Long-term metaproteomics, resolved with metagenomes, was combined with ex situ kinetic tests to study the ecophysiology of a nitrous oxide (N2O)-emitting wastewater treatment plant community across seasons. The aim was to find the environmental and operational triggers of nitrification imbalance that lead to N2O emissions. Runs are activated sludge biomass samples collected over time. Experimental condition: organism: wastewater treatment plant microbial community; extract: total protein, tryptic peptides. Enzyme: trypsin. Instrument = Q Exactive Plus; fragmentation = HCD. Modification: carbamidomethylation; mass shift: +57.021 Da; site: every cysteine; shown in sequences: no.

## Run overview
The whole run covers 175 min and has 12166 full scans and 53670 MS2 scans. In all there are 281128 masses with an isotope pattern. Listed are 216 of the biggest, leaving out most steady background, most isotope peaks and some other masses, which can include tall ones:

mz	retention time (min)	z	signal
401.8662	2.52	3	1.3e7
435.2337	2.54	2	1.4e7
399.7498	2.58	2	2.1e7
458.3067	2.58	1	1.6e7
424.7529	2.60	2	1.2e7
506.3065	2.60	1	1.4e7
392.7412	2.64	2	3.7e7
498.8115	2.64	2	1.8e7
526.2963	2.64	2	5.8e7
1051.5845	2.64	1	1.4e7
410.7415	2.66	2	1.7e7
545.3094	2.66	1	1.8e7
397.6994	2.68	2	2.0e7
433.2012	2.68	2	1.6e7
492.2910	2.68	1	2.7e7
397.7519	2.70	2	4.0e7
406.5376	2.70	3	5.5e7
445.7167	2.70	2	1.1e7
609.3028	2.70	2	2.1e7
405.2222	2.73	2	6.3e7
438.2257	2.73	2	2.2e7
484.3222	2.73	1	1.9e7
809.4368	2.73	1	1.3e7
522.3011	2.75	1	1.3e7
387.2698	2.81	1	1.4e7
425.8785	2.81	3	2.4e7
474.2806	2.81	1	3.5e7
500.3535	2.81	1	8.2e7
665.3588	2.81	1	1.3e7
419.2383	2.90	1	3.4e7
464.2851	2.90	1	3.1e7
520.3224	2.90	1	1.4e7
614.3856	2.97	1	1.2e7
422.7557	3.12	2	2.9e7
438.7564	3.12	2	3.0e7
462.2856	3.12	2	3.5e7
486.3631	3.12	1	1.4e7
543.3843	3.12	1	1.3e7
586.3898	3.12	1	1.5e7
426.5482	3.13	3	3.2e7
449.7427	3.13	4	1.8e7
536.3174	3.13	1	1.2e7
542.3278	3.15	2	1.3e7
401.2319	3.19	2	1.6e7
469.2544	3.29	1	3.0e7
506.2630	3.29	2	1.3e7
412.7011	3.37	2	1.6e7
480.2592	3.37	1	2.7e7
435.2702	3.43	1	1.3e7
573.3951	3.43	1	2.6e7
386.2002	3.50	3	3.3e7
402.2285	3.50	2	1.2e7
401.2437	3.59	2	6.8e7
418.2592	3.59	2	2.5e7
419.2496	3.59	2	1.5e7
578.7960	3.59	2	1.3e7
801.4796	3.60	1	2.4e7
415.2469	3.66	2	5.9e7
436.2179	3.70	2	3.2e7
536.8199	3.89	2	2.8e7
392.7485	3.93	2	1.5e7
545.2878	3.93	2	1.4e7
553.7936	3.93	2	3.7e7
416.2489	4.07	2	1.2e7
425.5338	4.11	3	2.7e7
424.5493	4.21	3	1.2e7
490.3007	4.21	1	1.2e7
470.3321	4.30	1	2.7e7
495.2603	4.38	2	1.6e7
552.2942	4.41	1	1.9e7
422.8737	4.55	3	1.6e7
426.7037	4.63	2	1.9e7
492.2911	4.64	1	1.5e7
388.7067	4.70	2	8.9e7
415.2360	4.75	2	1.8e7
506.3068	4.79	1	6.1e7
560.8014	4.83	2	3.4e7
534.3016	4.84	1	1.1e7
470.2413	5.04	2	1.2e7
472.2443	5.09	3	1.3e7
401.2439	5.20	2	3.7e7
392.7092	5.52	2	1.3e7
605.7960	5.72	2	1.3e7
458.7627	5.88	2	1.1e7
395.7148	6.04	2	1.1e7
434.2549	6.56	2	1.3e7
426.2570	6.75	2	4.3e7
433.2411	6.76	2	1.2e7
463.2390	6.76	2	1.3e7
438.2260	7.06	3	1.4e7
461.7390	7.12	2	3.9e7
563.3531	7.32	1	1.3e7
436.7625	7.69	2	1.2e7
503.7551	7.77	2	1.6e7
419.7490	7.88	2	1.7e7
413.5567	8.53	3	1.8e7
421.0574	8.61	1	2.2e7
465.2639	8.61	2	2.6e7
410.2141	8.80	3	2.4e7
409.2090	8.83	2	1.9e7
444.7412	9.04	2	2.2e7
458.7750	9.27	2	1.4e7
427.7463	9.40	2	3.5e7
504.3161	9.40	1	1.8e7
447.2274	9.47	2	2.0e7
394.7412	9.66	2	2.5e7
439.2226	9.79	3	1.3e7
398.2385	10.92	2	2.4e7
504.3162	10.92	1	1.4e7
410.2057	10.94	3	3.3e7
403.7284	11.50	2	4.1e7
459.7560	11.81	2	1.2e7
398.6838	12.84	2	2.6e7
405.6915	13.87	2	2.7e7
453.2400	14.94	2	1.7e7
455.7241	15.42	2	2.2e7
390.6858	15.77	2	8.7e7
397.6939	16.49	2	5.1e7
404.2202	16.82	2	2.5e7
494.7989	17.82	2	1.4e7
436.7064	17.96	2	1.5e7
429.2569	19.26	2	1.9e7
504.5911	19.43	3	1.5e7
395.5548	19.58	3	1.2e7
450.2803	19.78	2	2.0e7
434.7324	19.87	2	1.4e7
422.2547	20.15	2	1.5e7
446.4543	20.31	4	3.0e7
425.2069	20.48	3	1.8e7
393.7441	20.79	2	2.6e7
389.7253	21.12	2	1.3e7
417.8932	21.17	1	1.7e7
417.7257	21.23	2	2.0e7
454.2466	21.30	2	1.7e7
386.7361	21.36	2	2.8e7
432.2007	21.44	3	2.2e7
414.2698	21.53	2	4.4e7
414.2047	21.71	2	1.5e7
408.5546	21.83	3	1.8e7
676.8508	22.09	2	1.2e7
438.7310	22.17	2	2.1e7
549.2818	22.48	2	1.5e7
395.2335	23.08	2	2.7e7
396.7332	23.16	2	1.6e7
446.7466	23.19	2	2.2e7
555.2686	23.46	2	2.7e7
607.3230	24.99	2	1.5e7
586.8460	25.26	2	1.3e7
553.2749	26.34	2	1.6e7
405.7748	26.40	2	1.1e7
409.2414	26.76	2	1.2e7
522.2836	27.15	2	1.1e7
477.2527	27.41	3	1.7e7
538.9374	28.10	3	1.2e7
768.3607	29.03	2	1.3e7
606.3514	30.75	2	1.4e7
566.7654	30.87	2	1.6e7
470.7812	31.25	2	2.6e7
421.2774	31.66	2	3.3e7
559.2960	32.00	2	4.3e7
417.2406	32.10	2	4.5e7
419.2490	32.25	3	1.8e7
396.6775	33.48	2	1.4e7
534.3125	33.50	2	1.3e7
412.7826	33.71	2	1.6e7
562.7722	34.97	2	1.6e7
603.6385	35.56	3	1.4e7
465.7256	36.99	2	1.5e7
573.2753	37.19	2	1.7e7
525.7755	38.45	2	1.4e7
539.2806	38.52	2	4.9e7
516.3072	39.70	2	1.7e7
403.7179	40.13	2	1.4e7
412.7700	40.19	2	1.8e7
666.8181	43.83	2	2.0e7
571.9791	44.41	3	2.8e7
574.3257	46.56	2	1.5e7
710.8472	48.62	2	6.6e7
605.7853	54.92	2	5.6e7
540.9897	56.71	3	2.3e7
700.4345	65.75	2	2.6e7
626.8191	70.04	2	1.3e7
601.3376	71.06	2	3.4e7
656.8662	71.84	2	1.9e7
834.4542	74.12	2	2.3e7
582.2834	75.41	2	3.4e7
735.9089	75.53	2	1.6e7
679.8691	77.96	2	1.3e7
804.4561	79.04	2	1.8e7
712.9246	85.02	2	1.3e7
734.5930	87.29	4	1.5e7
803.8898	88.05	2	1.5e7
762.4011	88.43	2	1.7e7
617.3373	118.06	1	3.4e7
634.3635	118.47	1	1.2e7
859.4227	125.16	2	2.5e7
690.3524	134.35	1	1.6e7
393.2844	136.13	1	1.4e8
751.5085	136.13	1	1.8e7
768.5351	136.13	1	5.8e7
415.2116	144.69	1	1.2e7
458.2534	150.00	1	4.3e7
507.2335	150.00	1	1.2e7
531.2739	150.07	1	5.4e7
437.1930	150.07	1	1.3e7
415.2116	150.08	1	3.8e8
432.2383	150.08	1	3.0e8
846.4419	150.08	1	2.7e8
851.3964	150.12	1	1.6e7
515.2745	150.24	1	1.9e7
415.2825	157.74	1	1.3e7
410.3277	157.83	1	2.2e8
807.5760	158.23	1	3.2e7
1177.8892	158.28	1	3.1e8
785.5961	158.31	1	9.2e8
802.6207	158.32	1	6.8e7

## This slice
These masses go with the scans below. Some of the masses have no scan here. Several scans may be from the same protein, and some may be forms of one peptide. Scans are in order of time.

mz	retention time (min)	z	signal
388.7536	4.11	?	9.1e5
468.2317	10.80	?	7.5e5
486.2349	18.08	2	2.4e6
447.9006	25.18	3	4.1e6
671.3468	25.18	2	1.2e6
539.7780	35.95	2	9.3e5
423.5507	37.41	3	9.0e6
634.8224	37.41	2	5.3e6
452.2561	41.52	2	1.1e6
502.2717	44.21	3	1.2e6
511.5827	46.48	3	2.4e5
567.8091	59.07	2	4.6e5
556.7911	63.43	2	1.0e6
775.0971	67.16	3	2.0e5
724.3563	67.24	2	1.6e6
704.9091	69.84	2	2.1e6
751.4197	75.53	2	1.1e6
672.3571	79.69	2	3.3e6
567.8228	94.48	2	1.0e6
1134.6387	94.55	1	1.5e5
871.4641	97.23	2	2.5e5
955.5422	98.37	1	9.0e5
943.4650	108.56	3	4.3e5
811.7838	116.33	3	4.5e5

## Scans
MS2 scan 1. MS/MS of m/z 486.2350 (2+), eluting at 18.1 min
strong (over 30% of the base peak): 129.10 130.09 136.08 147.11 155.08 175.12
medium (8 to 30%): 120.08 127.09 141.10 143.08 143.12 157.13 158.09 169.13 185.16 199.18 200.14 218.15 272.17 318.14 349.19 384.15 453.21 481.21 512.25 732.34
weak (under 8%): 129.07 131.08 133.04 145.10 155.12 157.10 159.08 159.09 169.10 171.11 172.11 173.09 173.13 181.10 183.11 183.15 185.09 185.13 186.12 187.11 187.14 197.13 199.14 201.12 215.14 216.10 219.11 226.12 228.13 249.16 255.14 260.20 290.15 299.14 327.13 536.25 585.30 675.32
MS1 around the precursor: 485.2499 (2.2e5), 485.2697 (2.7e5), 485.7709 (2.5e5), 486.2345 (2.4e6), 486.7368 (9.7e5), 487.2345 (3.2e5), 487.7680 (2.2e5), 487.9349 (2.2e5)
Peaks accounted for: 120.08 (Imm-F), 129.10 (y1-H2O), 130.09 (y1-NH3), 136.08 (Imm-Y), 143.08 (b2), 147.11 (y1), 200.14 (y2-H2O), 201.12 (y2-NH3), 218.15 (y2), 226.12 (int(APG)), 318.14 (int(PGY)), 512.25 (y4), 675.32 (y5), 732.34 (y6)
Peptide matches:
#1 AAPGYFM(ox)AK: confident
From: Alpha-1,4 glucan phosphorylase (malP_1, A0A080M6Y5, Candidatus Accumulibacter)

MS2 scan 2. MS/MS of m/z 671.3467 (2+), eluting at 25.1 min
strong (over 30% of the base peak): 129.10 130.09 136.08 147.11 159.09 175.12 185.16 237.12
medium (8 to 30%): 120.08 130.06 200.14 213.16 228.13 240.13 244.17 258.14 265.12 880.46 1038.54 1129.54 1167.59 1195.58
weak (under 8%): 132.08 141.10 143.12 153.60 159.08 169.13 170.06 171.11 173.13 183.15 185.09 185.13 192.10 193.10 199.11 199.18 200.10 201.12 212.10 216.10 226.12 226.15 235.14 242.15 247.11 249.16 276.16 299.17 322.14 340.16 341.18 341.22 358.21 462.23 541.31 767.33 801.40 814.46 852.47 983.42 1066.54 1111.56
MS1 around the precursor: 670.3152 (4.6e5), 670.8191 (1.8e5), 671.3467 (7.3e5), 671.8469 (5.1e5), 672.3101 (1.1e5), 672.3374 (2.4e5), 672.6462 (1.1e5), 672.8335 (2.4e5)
Peaks accounted for: 129.10 (y1-H2O), 130.09 (y1-NH3), 147.11 (y1), 159.09 (Imm-W), 185.16 (a2), 213.16 (b2), 258.14 (y2-H2O), 276.16 (y2), 340.16 (int(PNQ)), 462.23 (y3), 541.31 (b5), 801.40 (y6), 852.47 (a8), 880.46 (b8), 1038.54 (a9), 1066.54 (b9), 1129.54 (y9), 1167.59 (a10), 1195.58 (b10)
Peptide matches:
#1 VLGDRPNQWEK: confident
From: Malate synthase (ACCUM_0476, A0A5S4EKE7, Candidatus Accumulibacter)

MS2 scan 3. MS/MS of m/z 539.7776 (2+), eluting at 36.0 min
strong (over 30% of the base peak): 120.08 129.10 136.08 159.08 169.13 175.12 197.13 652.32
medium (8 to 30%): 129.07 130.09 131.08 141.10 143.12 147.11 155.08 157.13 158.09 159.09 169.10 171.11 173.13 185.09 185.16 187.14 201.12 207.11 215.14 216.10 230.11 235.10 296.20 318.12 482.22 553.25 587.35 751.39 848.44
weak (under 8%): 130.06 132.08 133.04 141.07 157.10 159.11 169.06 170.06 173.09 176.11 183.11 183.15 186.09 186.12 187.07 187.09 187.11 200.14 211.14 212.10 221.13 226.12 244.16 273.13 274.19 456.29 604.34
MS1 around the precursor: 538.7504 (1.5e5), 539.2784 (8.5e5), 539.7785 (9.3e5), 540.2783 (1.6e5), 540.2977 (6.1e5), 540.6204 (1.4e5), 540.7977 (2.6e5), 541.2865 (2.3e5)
Peaks accounted for: 120.08 (Imm-F), 131.08 (a2), 133.04 (Imm-C(cam)), 141.07 (b2-H2O), 158.09 (y1-NH3), 159.08 (b2), 175.12 (y1), 212.10 (b3-H2O), 226.12 (int(GAP)), 230.11 (b3), 296.20 (int(PVV)), 318.12 (y2-NH3), 482.22 (y3), 553.25 (y4), 652.32 (y5), 751.39 (y6), 848.44 (y7)
Peptide matches:
#1 TGAPVVAFCR at M+1: confident
From: Pyruvate:ferredoxin oxidoreductase, gamma subunit (ACCUM_3593, A0A5S4EP37, Candidatus Accumulibacter)

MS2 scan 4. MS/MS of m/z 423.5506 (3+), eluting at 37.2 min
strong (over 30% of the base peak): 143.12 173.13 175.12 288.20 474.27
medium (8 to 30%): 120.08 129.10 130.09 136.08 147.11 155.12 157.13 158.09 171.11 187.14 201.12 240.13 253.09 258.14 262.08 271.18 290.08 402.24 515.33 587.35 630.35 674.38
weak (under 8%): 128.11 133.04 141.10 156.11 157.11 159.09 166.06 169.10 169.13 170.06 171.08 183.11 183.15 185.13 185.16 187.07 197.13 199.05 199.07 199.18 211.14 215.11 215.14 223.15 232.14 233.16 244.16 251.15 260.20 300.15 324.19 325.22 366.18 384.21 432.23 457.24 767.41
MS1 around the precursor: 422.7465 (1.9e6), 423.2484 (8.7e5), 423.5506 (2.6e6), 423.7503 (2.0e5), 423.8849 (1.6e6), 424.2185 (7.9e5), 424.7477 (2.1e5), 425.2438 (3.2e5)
Peaks accounted for: 133.04 (Imm-C(cam)), 157.11 (y1-H2O), 158.09 (y1-NH3), 175.12 (y1), 215.11 (y2-NH3), 232.14 (y2), 384.21 (y7²⁺), 402.24 (y4), 515.33 (y5), 630.35 (y6), 767.41 (y7)
Peptide matches:
#1 VCEIHDLGIGR: fairly confident
From: Alkyl hydroperoxide reductase C (ACCUM_3620, A0A5S4ENM8, Candidatus Accumulibacter)

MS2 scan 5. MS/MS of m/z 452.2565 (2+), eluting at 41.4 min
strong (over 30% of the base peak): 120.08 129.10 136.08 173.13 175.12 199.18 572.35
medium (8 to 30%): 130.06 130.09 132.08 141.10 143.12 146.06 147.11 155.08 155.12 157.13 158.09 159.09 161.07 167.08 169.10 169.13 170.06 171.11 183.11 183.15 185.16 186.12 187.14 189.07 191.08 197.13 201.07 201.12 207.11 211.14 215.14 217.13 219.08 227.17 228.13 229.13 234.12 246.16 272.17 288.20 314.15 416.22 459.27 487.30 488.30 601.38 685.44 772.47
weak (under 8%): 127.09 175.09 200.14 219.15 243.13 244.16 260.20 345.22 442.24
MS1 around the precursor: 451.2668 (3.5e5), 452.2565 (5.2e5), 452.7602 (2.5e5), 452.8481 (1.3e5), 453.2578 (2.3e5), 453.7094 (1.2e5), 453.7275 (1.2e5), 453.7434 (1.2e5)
Peaks accounted for: 158.09 (y1-NH3), 175.12 (y1), 191.08 (a2), 201.07 (b2-H2O), 219.08 (b2), 229.13 (y2-NH3), 246.16 (y2), 314.15 (b3-H2O), 345.22 (y3), 442.24 (y4-NH3), 459.27 (y4), 572.35 (y5), 772.47 (y7)
Peptide matches:
#1 MSILNVAR: confident
From: Alpha-1,4 glucan phosphorylase (malP_1, A0A080M6Y5, Candidatus Accumulibacter)

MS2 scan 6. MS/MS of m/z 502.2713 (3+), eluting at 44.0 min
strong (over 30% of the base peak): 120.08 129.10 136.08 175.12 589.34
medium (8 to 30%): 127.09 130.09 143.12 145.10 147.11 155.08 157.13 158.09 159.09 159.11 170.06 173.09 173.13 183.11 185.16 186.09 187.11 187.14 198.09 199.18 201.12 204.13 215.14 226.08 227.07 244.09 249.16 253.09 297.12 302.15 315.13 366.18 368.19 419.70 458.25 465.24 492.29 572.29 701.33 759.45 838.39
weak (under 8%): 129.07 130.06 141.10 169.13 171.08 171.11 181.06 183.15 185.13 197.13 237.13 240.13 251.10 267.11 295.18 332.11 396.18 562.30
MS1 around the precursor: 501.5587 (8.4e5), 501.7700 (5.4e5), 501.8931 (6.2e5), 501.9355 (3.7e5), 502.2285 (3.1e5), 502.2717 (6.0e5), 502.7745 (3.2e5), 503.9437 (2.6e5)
Peaks accounted for: 129.10 (y1-H2O), 130.09 (y1-NH3), 147.11 (y1), 159.11 (y3²⁺), 187.11 (y2-NH3), 204.13 (y2), 253.09 (b2), 366.18 (b3), 465.24 (b4), 562.30 (b5)
Peptide matches:
#1 DHIVPPPCTVALGK at M+1: fairly confident
From: Poly(3-hydroxyalkanoate) polymerase subunit PhaC (CRU78_14025, A0A6A7RVW5, Candidatus Accumulibacter)

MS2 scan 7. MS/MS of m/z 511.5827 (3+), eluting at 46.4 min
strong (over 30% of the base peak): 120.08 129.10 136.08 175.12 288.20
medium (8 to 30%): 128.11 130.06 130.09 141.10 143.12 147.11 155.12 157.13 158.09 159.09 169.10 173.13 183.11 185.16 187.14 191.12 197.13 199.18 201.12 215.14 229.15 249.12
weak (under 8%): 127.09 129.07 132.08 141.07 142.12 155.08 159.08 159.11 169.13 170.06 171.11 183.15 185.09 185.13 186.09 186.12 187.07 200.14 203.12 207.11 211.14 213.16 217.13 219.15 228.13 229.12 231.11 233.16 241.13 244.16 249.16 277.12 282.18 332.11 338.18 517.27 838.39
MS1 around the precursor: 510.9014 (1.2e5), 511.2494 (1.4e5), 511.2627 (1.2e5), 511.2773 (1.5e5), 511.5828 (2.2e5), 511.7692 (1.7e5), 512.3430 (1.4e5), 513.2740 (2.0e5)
Peaks accounted for: 120.08 (Imm-F), 158.09 (y1-NH3), 173.13 (a2), 175.12 (y1), 183.11 (b2-H2O), 201.12 (b2), 288.20 (y2), 338.18 (b3), 517.27 (y4)
Peptide matches:
#1 SLHAQEMAFNDIR at M+1: tentative
From: Fused isobutyryl-CoA mutase (icmF, A0A5S4ELZ7, Candidatus Accumulibacter), if the peptide is right

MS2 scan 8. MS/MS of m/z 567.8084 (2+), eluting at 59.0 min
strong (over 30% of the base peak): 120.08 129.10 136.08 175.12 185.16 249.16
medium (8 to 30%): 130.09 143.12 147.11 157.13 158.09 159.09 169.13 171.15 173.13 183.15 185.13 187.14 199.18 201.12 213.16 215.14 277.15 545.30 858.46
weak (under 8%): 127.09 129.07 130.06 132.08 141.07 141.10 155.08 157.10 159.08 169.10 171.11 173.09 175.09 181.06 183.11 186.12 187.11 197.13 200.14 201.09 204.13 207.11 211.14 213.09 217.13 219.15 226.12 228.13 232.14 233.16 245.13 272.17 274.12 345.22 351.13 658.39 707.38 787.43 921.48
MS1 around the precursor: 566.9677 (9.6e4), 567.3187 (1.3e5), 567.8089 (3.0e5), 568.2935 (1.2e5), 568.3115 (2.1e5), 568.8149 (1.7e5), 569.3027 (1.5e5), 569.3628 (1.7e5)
Peaks accounted for: 136.08 (Imm-Y), 158.09 (y1-NH3), 175.12 (y1), 249.16 (a2), 277.15 (b2), 345.22 (y3), 545.30 (y5), 658.39 (y6), 787.43 (y7), 858.46 (y8)
Peptide matches:
#1 YLAEIAEAVR: confident
From: a variant or close relative of Fused isobutyryl-CoA mutase (icmF, A0A5S4ELZ7, Candidatus Accumulibacter)

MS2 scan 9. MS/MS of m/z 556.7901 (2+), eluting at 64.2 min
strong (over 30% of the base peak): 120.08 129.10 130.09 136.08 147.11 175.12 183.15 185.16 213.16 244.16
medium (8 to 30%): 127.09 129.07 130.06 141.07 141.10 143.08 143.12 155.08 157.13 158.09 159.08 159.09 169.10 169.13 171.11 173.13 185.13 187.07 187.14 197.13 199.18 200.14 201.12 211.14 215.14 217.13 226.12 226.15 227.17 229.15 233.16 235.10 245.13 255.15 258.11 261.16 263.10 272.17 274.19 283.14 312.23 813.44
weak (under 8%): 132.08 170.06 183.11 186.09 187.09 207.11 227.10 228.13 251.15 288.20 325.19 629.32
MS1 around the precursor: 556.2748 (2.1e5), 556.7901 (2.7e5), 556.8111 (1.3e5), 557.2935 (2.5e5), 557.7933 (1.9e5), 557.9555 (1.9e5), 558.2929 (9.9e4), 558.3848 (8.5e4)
Peaks accounted for: 120.08 (Imm-F), 129.07 (b2), 129.10 (y1-H2O), 130.09 (y1-NH3), 136.08 (Imm-Y), 147.11 (y1), 158.09 (a3), 186.09 (b3), 226.12 (int(AGP)), 226.15 (y2-H2O), 244.16 (y2), 283.14 (b4)
Peptide matches:
#1 GAGPFYYLPK: confident
From: Malate synthase (ACCUM_0476, A0A5S4EKE7, Candidatus Accumulibacter)

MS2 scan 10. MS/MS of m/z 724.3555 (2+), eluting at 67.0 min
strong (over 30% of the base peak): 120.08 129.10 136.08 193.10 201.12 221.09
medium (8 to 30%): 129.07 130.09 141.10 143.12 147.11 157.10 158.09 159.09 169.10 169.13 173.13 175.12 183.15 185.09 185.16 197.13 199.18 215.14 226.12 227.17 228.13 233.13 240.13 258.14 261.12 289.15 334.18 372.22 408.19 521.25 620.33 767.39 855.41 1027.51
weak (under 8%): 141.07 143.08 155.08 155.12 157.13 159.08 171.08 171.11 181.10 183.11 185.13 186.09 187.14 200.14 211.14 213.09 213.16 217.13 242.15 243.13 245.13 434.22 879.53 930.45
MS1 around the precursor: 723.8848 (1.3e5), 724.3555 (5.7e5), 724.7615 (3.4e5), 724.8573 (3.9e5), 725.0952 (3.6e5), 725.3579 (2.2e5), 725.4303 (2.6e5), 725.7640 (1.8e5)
Peaks accounted for: 120.08 (Imm-F), 129.10 (y1-H2O), 130.09 (y1-NH3), 136.08 (Imm-Y), 141.07 (int(SA-H2O)), 147.11 (y1), 157.10 (int(SP-CO)), 159.08 (int(SA)), 173.13 (int(LS-CO)), 183.11 (int(LS-H2O)), 185.09 (int(SP)), 193.10 (a2), 201.12 (int(LS)), 221.09 (b2), 233.13 (int(PY-CO)), 258.14 (y2-H2O), 261.12 (int(PY)), 334.18 (b3), 408.19 (int(PYF)), 434.22 (y4), 521.25 (y5), 620.33 (y6), 767.39 (y7), 930.45 (y8), 1027.51 (y9)
Peptide matches:
#1 GYLSPYFVSSAEK: confident
From: Chaperonin GroEL (groEL, A0A285C1H2, Nitrosomonas ureae)

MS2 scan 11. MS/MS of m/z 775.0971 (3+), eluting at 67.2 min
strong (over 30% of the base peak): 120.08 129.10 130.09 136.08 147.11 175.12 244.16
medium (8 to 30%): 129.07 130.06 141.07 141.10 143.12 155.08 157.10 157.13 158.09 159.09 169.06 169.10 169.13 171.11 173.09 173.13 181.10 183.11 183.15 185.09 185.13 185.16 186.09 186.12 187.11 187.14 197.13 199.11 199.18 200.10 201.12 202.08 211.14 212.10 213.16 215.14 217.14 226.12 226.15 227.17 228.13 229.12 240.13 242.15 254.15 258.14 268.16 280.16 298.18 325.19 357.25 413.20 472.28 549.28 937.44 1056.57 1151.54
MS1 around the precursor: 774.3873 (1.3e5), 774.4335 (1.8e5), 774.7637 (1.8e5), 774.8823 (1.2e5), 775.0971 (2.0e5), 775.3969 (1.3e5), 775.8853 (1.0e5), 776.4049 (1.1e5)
Peaks accounted for: 129.10 (y1-H2O), 130.09 (y1-NH3), 147.11 (y1), 159.09 (Imm-W), 226.15 (b2), 244.16 (y2), 280.16 (b3-NH3), 357.25 (y3), 472.28 (y4), 1056.57 (y9)
Peptide matches:
#1 KPAVHATPLNHVGLWIDDLPK at M+2: leaning
From: Methylmalonyl-CoA epimerase (ACCUM_0685, A0A5S4ETN7, Candidatus Accumulibacter), if the peptide is right

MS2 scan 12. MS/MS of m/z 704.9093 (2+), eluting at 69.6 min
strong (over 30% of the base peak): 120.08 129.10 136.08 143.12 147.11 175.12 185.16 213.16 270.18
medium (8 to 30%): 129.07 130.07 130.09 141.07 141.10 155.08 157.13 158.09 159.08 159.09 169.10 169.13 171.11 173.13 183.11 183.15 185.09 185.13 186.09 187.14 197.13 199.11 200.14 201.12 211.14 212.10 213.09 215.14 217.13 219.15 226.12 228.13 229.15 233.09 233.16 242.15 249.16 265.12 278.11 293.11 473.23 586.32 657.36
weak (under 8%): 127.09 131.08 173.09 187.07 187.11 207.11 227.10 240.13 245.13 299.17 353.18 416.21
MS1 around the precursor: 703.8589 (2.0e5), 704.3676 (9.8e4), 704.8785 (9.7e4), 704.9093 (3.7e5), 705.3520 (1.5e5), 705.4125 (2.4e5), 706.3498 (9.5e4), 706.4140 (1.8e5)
Peaks accounted for: 129.10 (y1-H2O), 130.09 (y1-NH3), 147.11 (y1), 185.16 (a2), 212.10 (int(GGP)), 213.16 (b2), 228.13 (int(IGG)), 242.15 (int(AIG)), 270.18 (b3), 299.17 (int(GIQ)), 416.21 (y4), 473.23 (y5), 586.32 (y6), 657.36 (y7)
Peptide matches:
#1 VLGIQQIAIGGPDK: confident
From: Methylmalonyl-CoA epimerase (ACCUM_0685, A0A5S4ETN7, Candidatus Accumulibacter)

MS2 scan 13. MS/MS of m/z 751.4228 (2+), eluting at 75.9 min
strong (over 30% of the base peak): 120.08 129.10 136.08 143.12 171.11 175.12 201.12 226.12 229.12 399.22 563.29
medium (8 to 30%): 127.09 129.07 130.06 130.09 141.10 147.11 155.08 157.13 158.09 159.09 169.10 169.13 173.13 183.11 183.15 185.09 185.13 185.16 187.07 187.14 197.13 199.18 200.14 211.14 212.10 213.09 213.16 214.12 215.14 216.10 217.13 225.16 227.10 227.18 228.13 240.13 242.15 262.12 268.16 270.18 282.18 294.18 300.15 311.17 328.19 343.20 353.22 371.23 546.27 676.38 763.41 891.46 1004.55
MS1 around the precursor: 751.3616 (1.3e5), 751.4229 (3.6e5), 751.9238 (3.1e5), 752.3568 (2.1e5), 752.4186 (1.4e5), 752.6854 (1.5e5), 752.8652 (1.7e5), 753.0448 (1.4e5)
Peaks accounted for: 136.08 (Imm-Y), 157.13 (a2), 158.09 (y1-NH3), 175.12 (y1), 185.13 (b2), 328.19 (int(DVI)), 371.23 (a4), 399.22 (b4), 546.27 (y4-NH3), 563.29 (y4), 676.38 (y5), 763.41 (y6), 891.46 (y7), 1004.55 (y8)
Peptide matches:
#1 IAVDVIQSIPQYR: confident
From: Cytochrome c peroxidase (SAMN06296273_0918, A0A285BW77, Nitrosomonas ureae)

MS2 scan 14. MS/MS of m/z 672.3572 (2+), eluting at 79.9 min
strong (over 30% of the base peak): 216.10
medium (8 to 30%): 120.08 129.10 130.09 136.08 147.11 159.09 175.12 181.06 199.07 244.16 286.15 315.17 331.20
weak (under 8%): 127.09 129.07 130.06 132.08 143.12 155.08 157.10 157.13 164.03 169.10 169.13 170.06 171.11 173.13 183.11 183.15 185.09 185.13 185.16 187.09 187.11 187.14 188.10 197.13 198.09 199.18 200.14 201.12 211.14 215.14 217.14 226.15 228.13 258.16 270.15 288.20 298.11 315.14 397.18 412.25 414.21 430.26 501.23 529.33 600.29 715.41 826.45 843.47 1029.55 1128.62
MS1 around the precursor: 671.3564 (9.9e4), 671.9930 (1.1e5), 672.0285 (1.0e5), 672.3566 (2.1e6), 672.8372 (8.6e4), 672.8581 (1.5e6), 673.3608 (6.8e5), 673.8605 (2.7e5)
Peaks accounted for: 129.10 (y1-H2O), 130.09 (y1-NH3), 147.11 (y1), 157.10 (int(SP-CO)), 159.09 (Imm-W), 169.10 (int(VS-H2O)), 185.09 (int(SP)), 187.11 (int(VS)), 188.10 (a2), 198.09 (b2-H2O), 199.07 (b2-NH3), 200.14 (int(QV-CO)), 216.10 (b2), 226.15 (y2-H2O), 228.13 (int(QV)), 244.16 (y2), 258.16 (int(VW-CO)), 286.15 (int(VW)), 315.17 (b3), 331.20 (y3), 412.25 (y4-H2O), 414.21 (int(QVW)), 430.26 (y4), 529.33 (y5), 600.29 (int(VWQW)), 715.41 (y6), 826.45 (y7-NH3), 843.47 (y7), 1029.55 (y8), 1128.62 (y9)
Peptide matches:
#1 SQVWQWVVSPK: confident
From: a variant or close relative of Malate synthase (ACCUM_0476, A0A5S4EKE7, Candidatus Accumulibacter)

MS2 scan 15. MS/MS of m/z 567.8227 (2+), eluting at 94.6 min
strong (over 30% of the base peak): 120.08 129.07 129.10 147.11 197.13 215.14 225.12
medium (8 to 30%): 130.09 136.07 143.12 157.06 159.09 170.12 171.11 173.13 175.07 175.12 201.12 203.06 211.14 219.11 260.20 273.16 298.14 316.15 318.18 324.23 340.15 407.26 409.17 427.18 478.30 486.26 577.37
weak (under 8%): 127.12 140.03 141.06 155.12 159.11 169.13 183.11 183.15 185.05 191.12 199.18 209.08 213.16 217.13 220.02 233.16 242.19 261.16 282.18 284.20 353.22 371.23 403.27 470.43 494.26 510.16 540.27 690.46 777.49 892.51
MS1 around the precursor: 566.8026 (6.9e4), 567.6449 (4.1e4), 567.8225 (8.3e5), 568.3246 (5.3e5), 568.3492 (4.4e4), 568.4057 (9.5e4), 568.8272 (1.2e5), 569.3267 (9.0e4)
Peaks accounted for: 120.08 (Imm-F), 129.10 (y1-H2O), 130.09 (y1-NH3), 143.12 (int(VA-CO)), 147.11 (y1), 171.11 (int(VA)), 173.13 (int(SI-CO)), 175.07 (int(DS-CO)), 183.11 (int(SI-H2O)), 185.05 (int(DS-H2O)), 191.12 (int(AF-CO)), 201.12 (int(SI)), 203.06 (int(DS)), 213.16 (int(IV)), 215.14 (a2), 219.11 (int(AF)), 225.12 (b2-H2O), 233.16 (int(FL-CO)), 242.19 (y2-H2O), 260.20 (y2), 261.16 (int(FL)), 284.20 (int(IVA)), 298.14 (int(IDS-H2O)), 316.15 (int(IDS)), 318.18 (int(VAF)), 340.15 (b3-H2O), 371.23 (int(SIVA)), 407.26 (y3), 427.18 (b4-H2O), 478.30 (y4), 577.37 (y5), 777.49 (y7), 892.51 (y8)
Peptide matches:
#1 EIDSIVAFLK: confident
From: Cytochrome c peroxidase (SAMN06296273_0918, A0A285BW77, Nitrosomonas ureae)

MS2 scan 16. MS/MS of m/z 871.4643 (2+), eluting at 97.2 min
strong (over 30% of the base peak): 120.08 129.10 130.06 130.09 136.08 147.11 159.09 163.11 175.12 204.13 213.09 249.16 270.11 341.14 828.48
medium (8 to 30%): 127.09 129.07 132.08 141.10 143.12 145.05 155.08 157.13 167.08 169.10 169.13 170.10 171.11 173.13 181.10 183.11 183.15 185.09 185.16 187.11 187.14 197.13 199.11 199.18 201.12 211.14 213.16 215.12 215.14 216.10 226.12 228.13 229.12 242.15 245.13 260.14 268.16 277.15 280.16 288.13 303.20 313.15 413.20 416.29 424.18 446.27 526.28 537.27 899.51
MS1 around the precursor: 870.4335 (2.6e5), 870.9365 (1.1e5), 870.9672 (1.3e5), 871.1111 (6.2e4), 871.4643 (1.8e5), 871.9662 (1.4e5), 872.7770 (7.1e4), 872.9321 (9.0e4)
Peaks accounted for: 129.10 (y1-H2O), 130.09 (y1-NH3), 147.11 (y1), 159.09 (Imm-W), 187.11 (y2-NH3), 204.13 (y2), 260.14 (a2), 288.13 (b2), 303.20 (y3), 416.29 (y4), 828.48 (y8), 899.51 (y9)
Peptide matches:
#1 WTPGDATLAPSLDLVGK at M+1: fairly confident
From: Alkyl hydroperoxide reductase C (ACCUM_3620, A0A5S4ENM8, Candidatus Accumulibacter)

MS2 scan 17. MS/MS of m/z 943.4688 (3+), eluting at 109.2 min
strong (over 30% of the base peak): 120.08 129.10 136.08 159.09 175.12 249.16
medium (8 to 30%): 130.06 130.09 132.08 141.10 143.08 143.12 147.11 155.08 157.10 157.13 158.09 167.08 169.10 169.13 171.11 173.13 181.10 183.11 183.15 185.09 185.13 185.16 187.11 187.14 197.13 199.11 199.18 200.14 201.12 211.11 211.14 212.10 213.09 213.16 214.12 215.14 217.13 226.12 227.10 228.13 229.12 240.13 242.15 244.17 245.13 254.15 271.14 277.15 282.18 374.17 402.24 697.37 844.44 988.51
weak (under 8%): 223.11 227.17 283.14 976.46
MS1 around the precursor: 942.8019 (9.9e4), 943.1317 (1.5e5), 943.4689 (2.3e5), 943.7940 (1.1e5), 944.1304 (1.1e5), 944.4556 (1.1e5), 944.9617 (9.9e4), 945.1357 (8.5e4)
Peaks accounted for: -
Peptide matches: no peptide assigned

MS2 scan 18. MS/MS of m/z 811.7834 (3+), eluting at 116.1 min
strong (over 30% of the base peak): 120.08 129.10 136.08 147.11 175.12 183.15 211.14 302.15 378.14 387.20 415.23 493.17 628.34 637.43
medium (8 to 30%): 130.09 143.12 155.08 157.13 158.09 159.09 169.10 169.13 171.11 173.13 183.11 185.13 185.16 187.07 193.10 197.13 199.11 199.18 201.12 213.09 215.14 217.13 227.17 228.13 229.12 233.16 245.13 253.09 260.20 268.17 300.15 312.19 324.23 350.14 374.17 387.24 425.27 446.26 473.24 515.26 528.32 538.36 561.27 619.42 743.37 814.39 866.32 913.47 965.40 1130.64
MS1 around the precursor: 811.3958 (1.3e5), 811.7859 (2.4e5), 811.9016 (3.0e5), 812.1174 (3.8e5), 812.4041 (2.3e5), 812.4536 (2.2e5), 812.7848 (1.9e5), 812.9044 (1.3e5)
Peaks accounted for: 136.08 (Imm-Y), 158.09 (y1-NH3), 171.11 (a2), 175.12 (y1), 199.11 (b2), 300.15 (int(EVA)), 312.19 (b3), 324.23 (int(PLL)), 387.20 (y3), 425.27 (b4), 515.26 (y4), 538.36 (b5), 619.42 (b6-H2O), 628.34 (y5), 637.43 (b6), 743.37 (y6), 814.39 (y7), 913.47 (y8)
Peptide matches:
#1 TPLLIVPPLINGYEVADLQPDR: confident
From: Poly(3-hydroxyalkanoate) polymerase subunit PhaC (CRU78_14025, A0A6A7RVW5, Candidatus Accumulibacter)

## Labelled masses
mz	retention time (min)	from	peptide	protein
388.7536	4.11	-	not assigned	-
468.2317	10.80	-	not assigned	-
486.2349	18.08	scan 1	AAPGYFM(ox)AK	Alpha-1,4 glucan phosphorylase (A0A080M6Y5)
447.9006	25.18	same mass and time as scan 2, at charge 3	VLGDRPNQWEK	Malate synthase (A0A5S4EKE7)
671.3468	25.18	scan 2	VLGDRPNQWEK	Malate synthase (A0A5S4EKE7)
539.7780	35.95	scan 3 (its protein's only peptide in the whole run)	TGAPVVAFCR at M+1	Pyruvate:ferredoxin oxidoreductase, gamma subunit (A0A5S4EP37) (rests on one peptide)
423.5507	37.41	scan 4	VCEIHDLGIGR	Alkyl hydroperoxide reductase C (A0A5S4ENM8)
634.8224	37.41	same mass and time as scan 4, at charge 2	VCEIHDLGIGR	Alkyl hydroperoxide reductase C (A0A5S4ENM8)
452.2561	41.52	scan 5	MSILNVAR	Alpha-1,4 glucan phosphorylase (A0A080M6Y5)
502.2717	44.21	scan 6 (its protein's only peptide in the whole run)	DHIVPPPCTVALGK at M+1	Poly(3-hydroxyalkanoate) polymerase subunit PhaC (A0A6A7RVW5) (rests on one peptide)
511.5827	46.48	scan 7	SLHAQEMAFNDIR at M+1 (only a guess)	icmF, if the peptide is right
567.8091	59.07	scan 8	YLAEIAEAVR	a variant or close relative of icmF
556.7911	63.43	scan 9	GAGPFYYLPK	Malate synthase (A0A5S4EKE7)
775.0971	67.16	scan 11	KPAVHATPLNHVGLWIDDLPK at M+2 (uncertain)	Methylmalonyl-CoA epimerase (A0A5S4ETN7), if the peptide is right
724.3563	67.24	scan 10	GYLSPYFVSSAEK	groEL
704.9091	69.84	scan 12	VLGIQQIAIGGPDK	Methylmalonyl-CoA epimerase (A0A5S4ETN7)
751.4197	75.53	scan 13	IAVDVIQSIPQYR	Cytochrome c peroxidase (A0A285BW77)
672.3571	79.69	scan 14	SQVWQWVVSPK	a variant or close relative of Malate synthase (A0A5S4EKE7)
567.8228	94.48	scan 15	EIDSIVAFLK	Cytochrome c peroxidase (A0A285BW77)
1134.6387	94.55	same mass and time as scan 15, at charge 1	EIDSIVAFLK	Cytochrome c peroxidase (A0A285BW77)
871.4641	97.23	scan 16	WTPGDATLAPSLDLVGK at M+1	Alkyl hydroperoxide reductase C (A0A5S4ENM8)
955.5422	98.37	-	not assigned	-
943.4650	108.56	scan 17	not assigned	-
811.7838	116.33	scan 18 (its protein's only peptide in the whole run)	TPLLIVPPLINGYEVADLQPDR	Poly(3-hydroxyalkanoate) polymerase subunit PhaC (A0A6A7RVW5) (rests on one peptide)

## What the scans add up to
- Scans 1 and 5: 2 peptides of Alpha-1,4 glucan phosphorylase (malP_1, A0A080M6Y5, Candidatus Accumulibacter). These scans cover residues 616-624 and 807-814 of its 859 residues.
- Scans 2, 9 and 14: 3 peptides of Malate synthase (ACCUM_0476, A0A5S4EKE7, Candidatus Accumulibacter) or of its close relatives.
- Scans 4 and 16: 2 peptides of Alkyl hydroperoxide reductase C (ACCUM_3620, A0A5S4ENM8, Candidatus Accumulibacter). These scans cover residues 145-155 and 182-198 of its 199 residues.
- Scans 6 and 18: 2 peptides of Poly(3-hydroxyalkanoate) polymerase subunit PhaC (CRU78_14025, A0A6A7RVW5, Candidatus Accumulibacter). These scans cover residues 72-93 and 313-326 of its 368 residues.
- Scans 13 and 15: 2 peptides of Cytochrome c peroxidase (SAMN06296273_0918, A0A285BW77, Nitrosomonas ureae). These scans cover residues 132-144 and 294-303 of its 330 residues.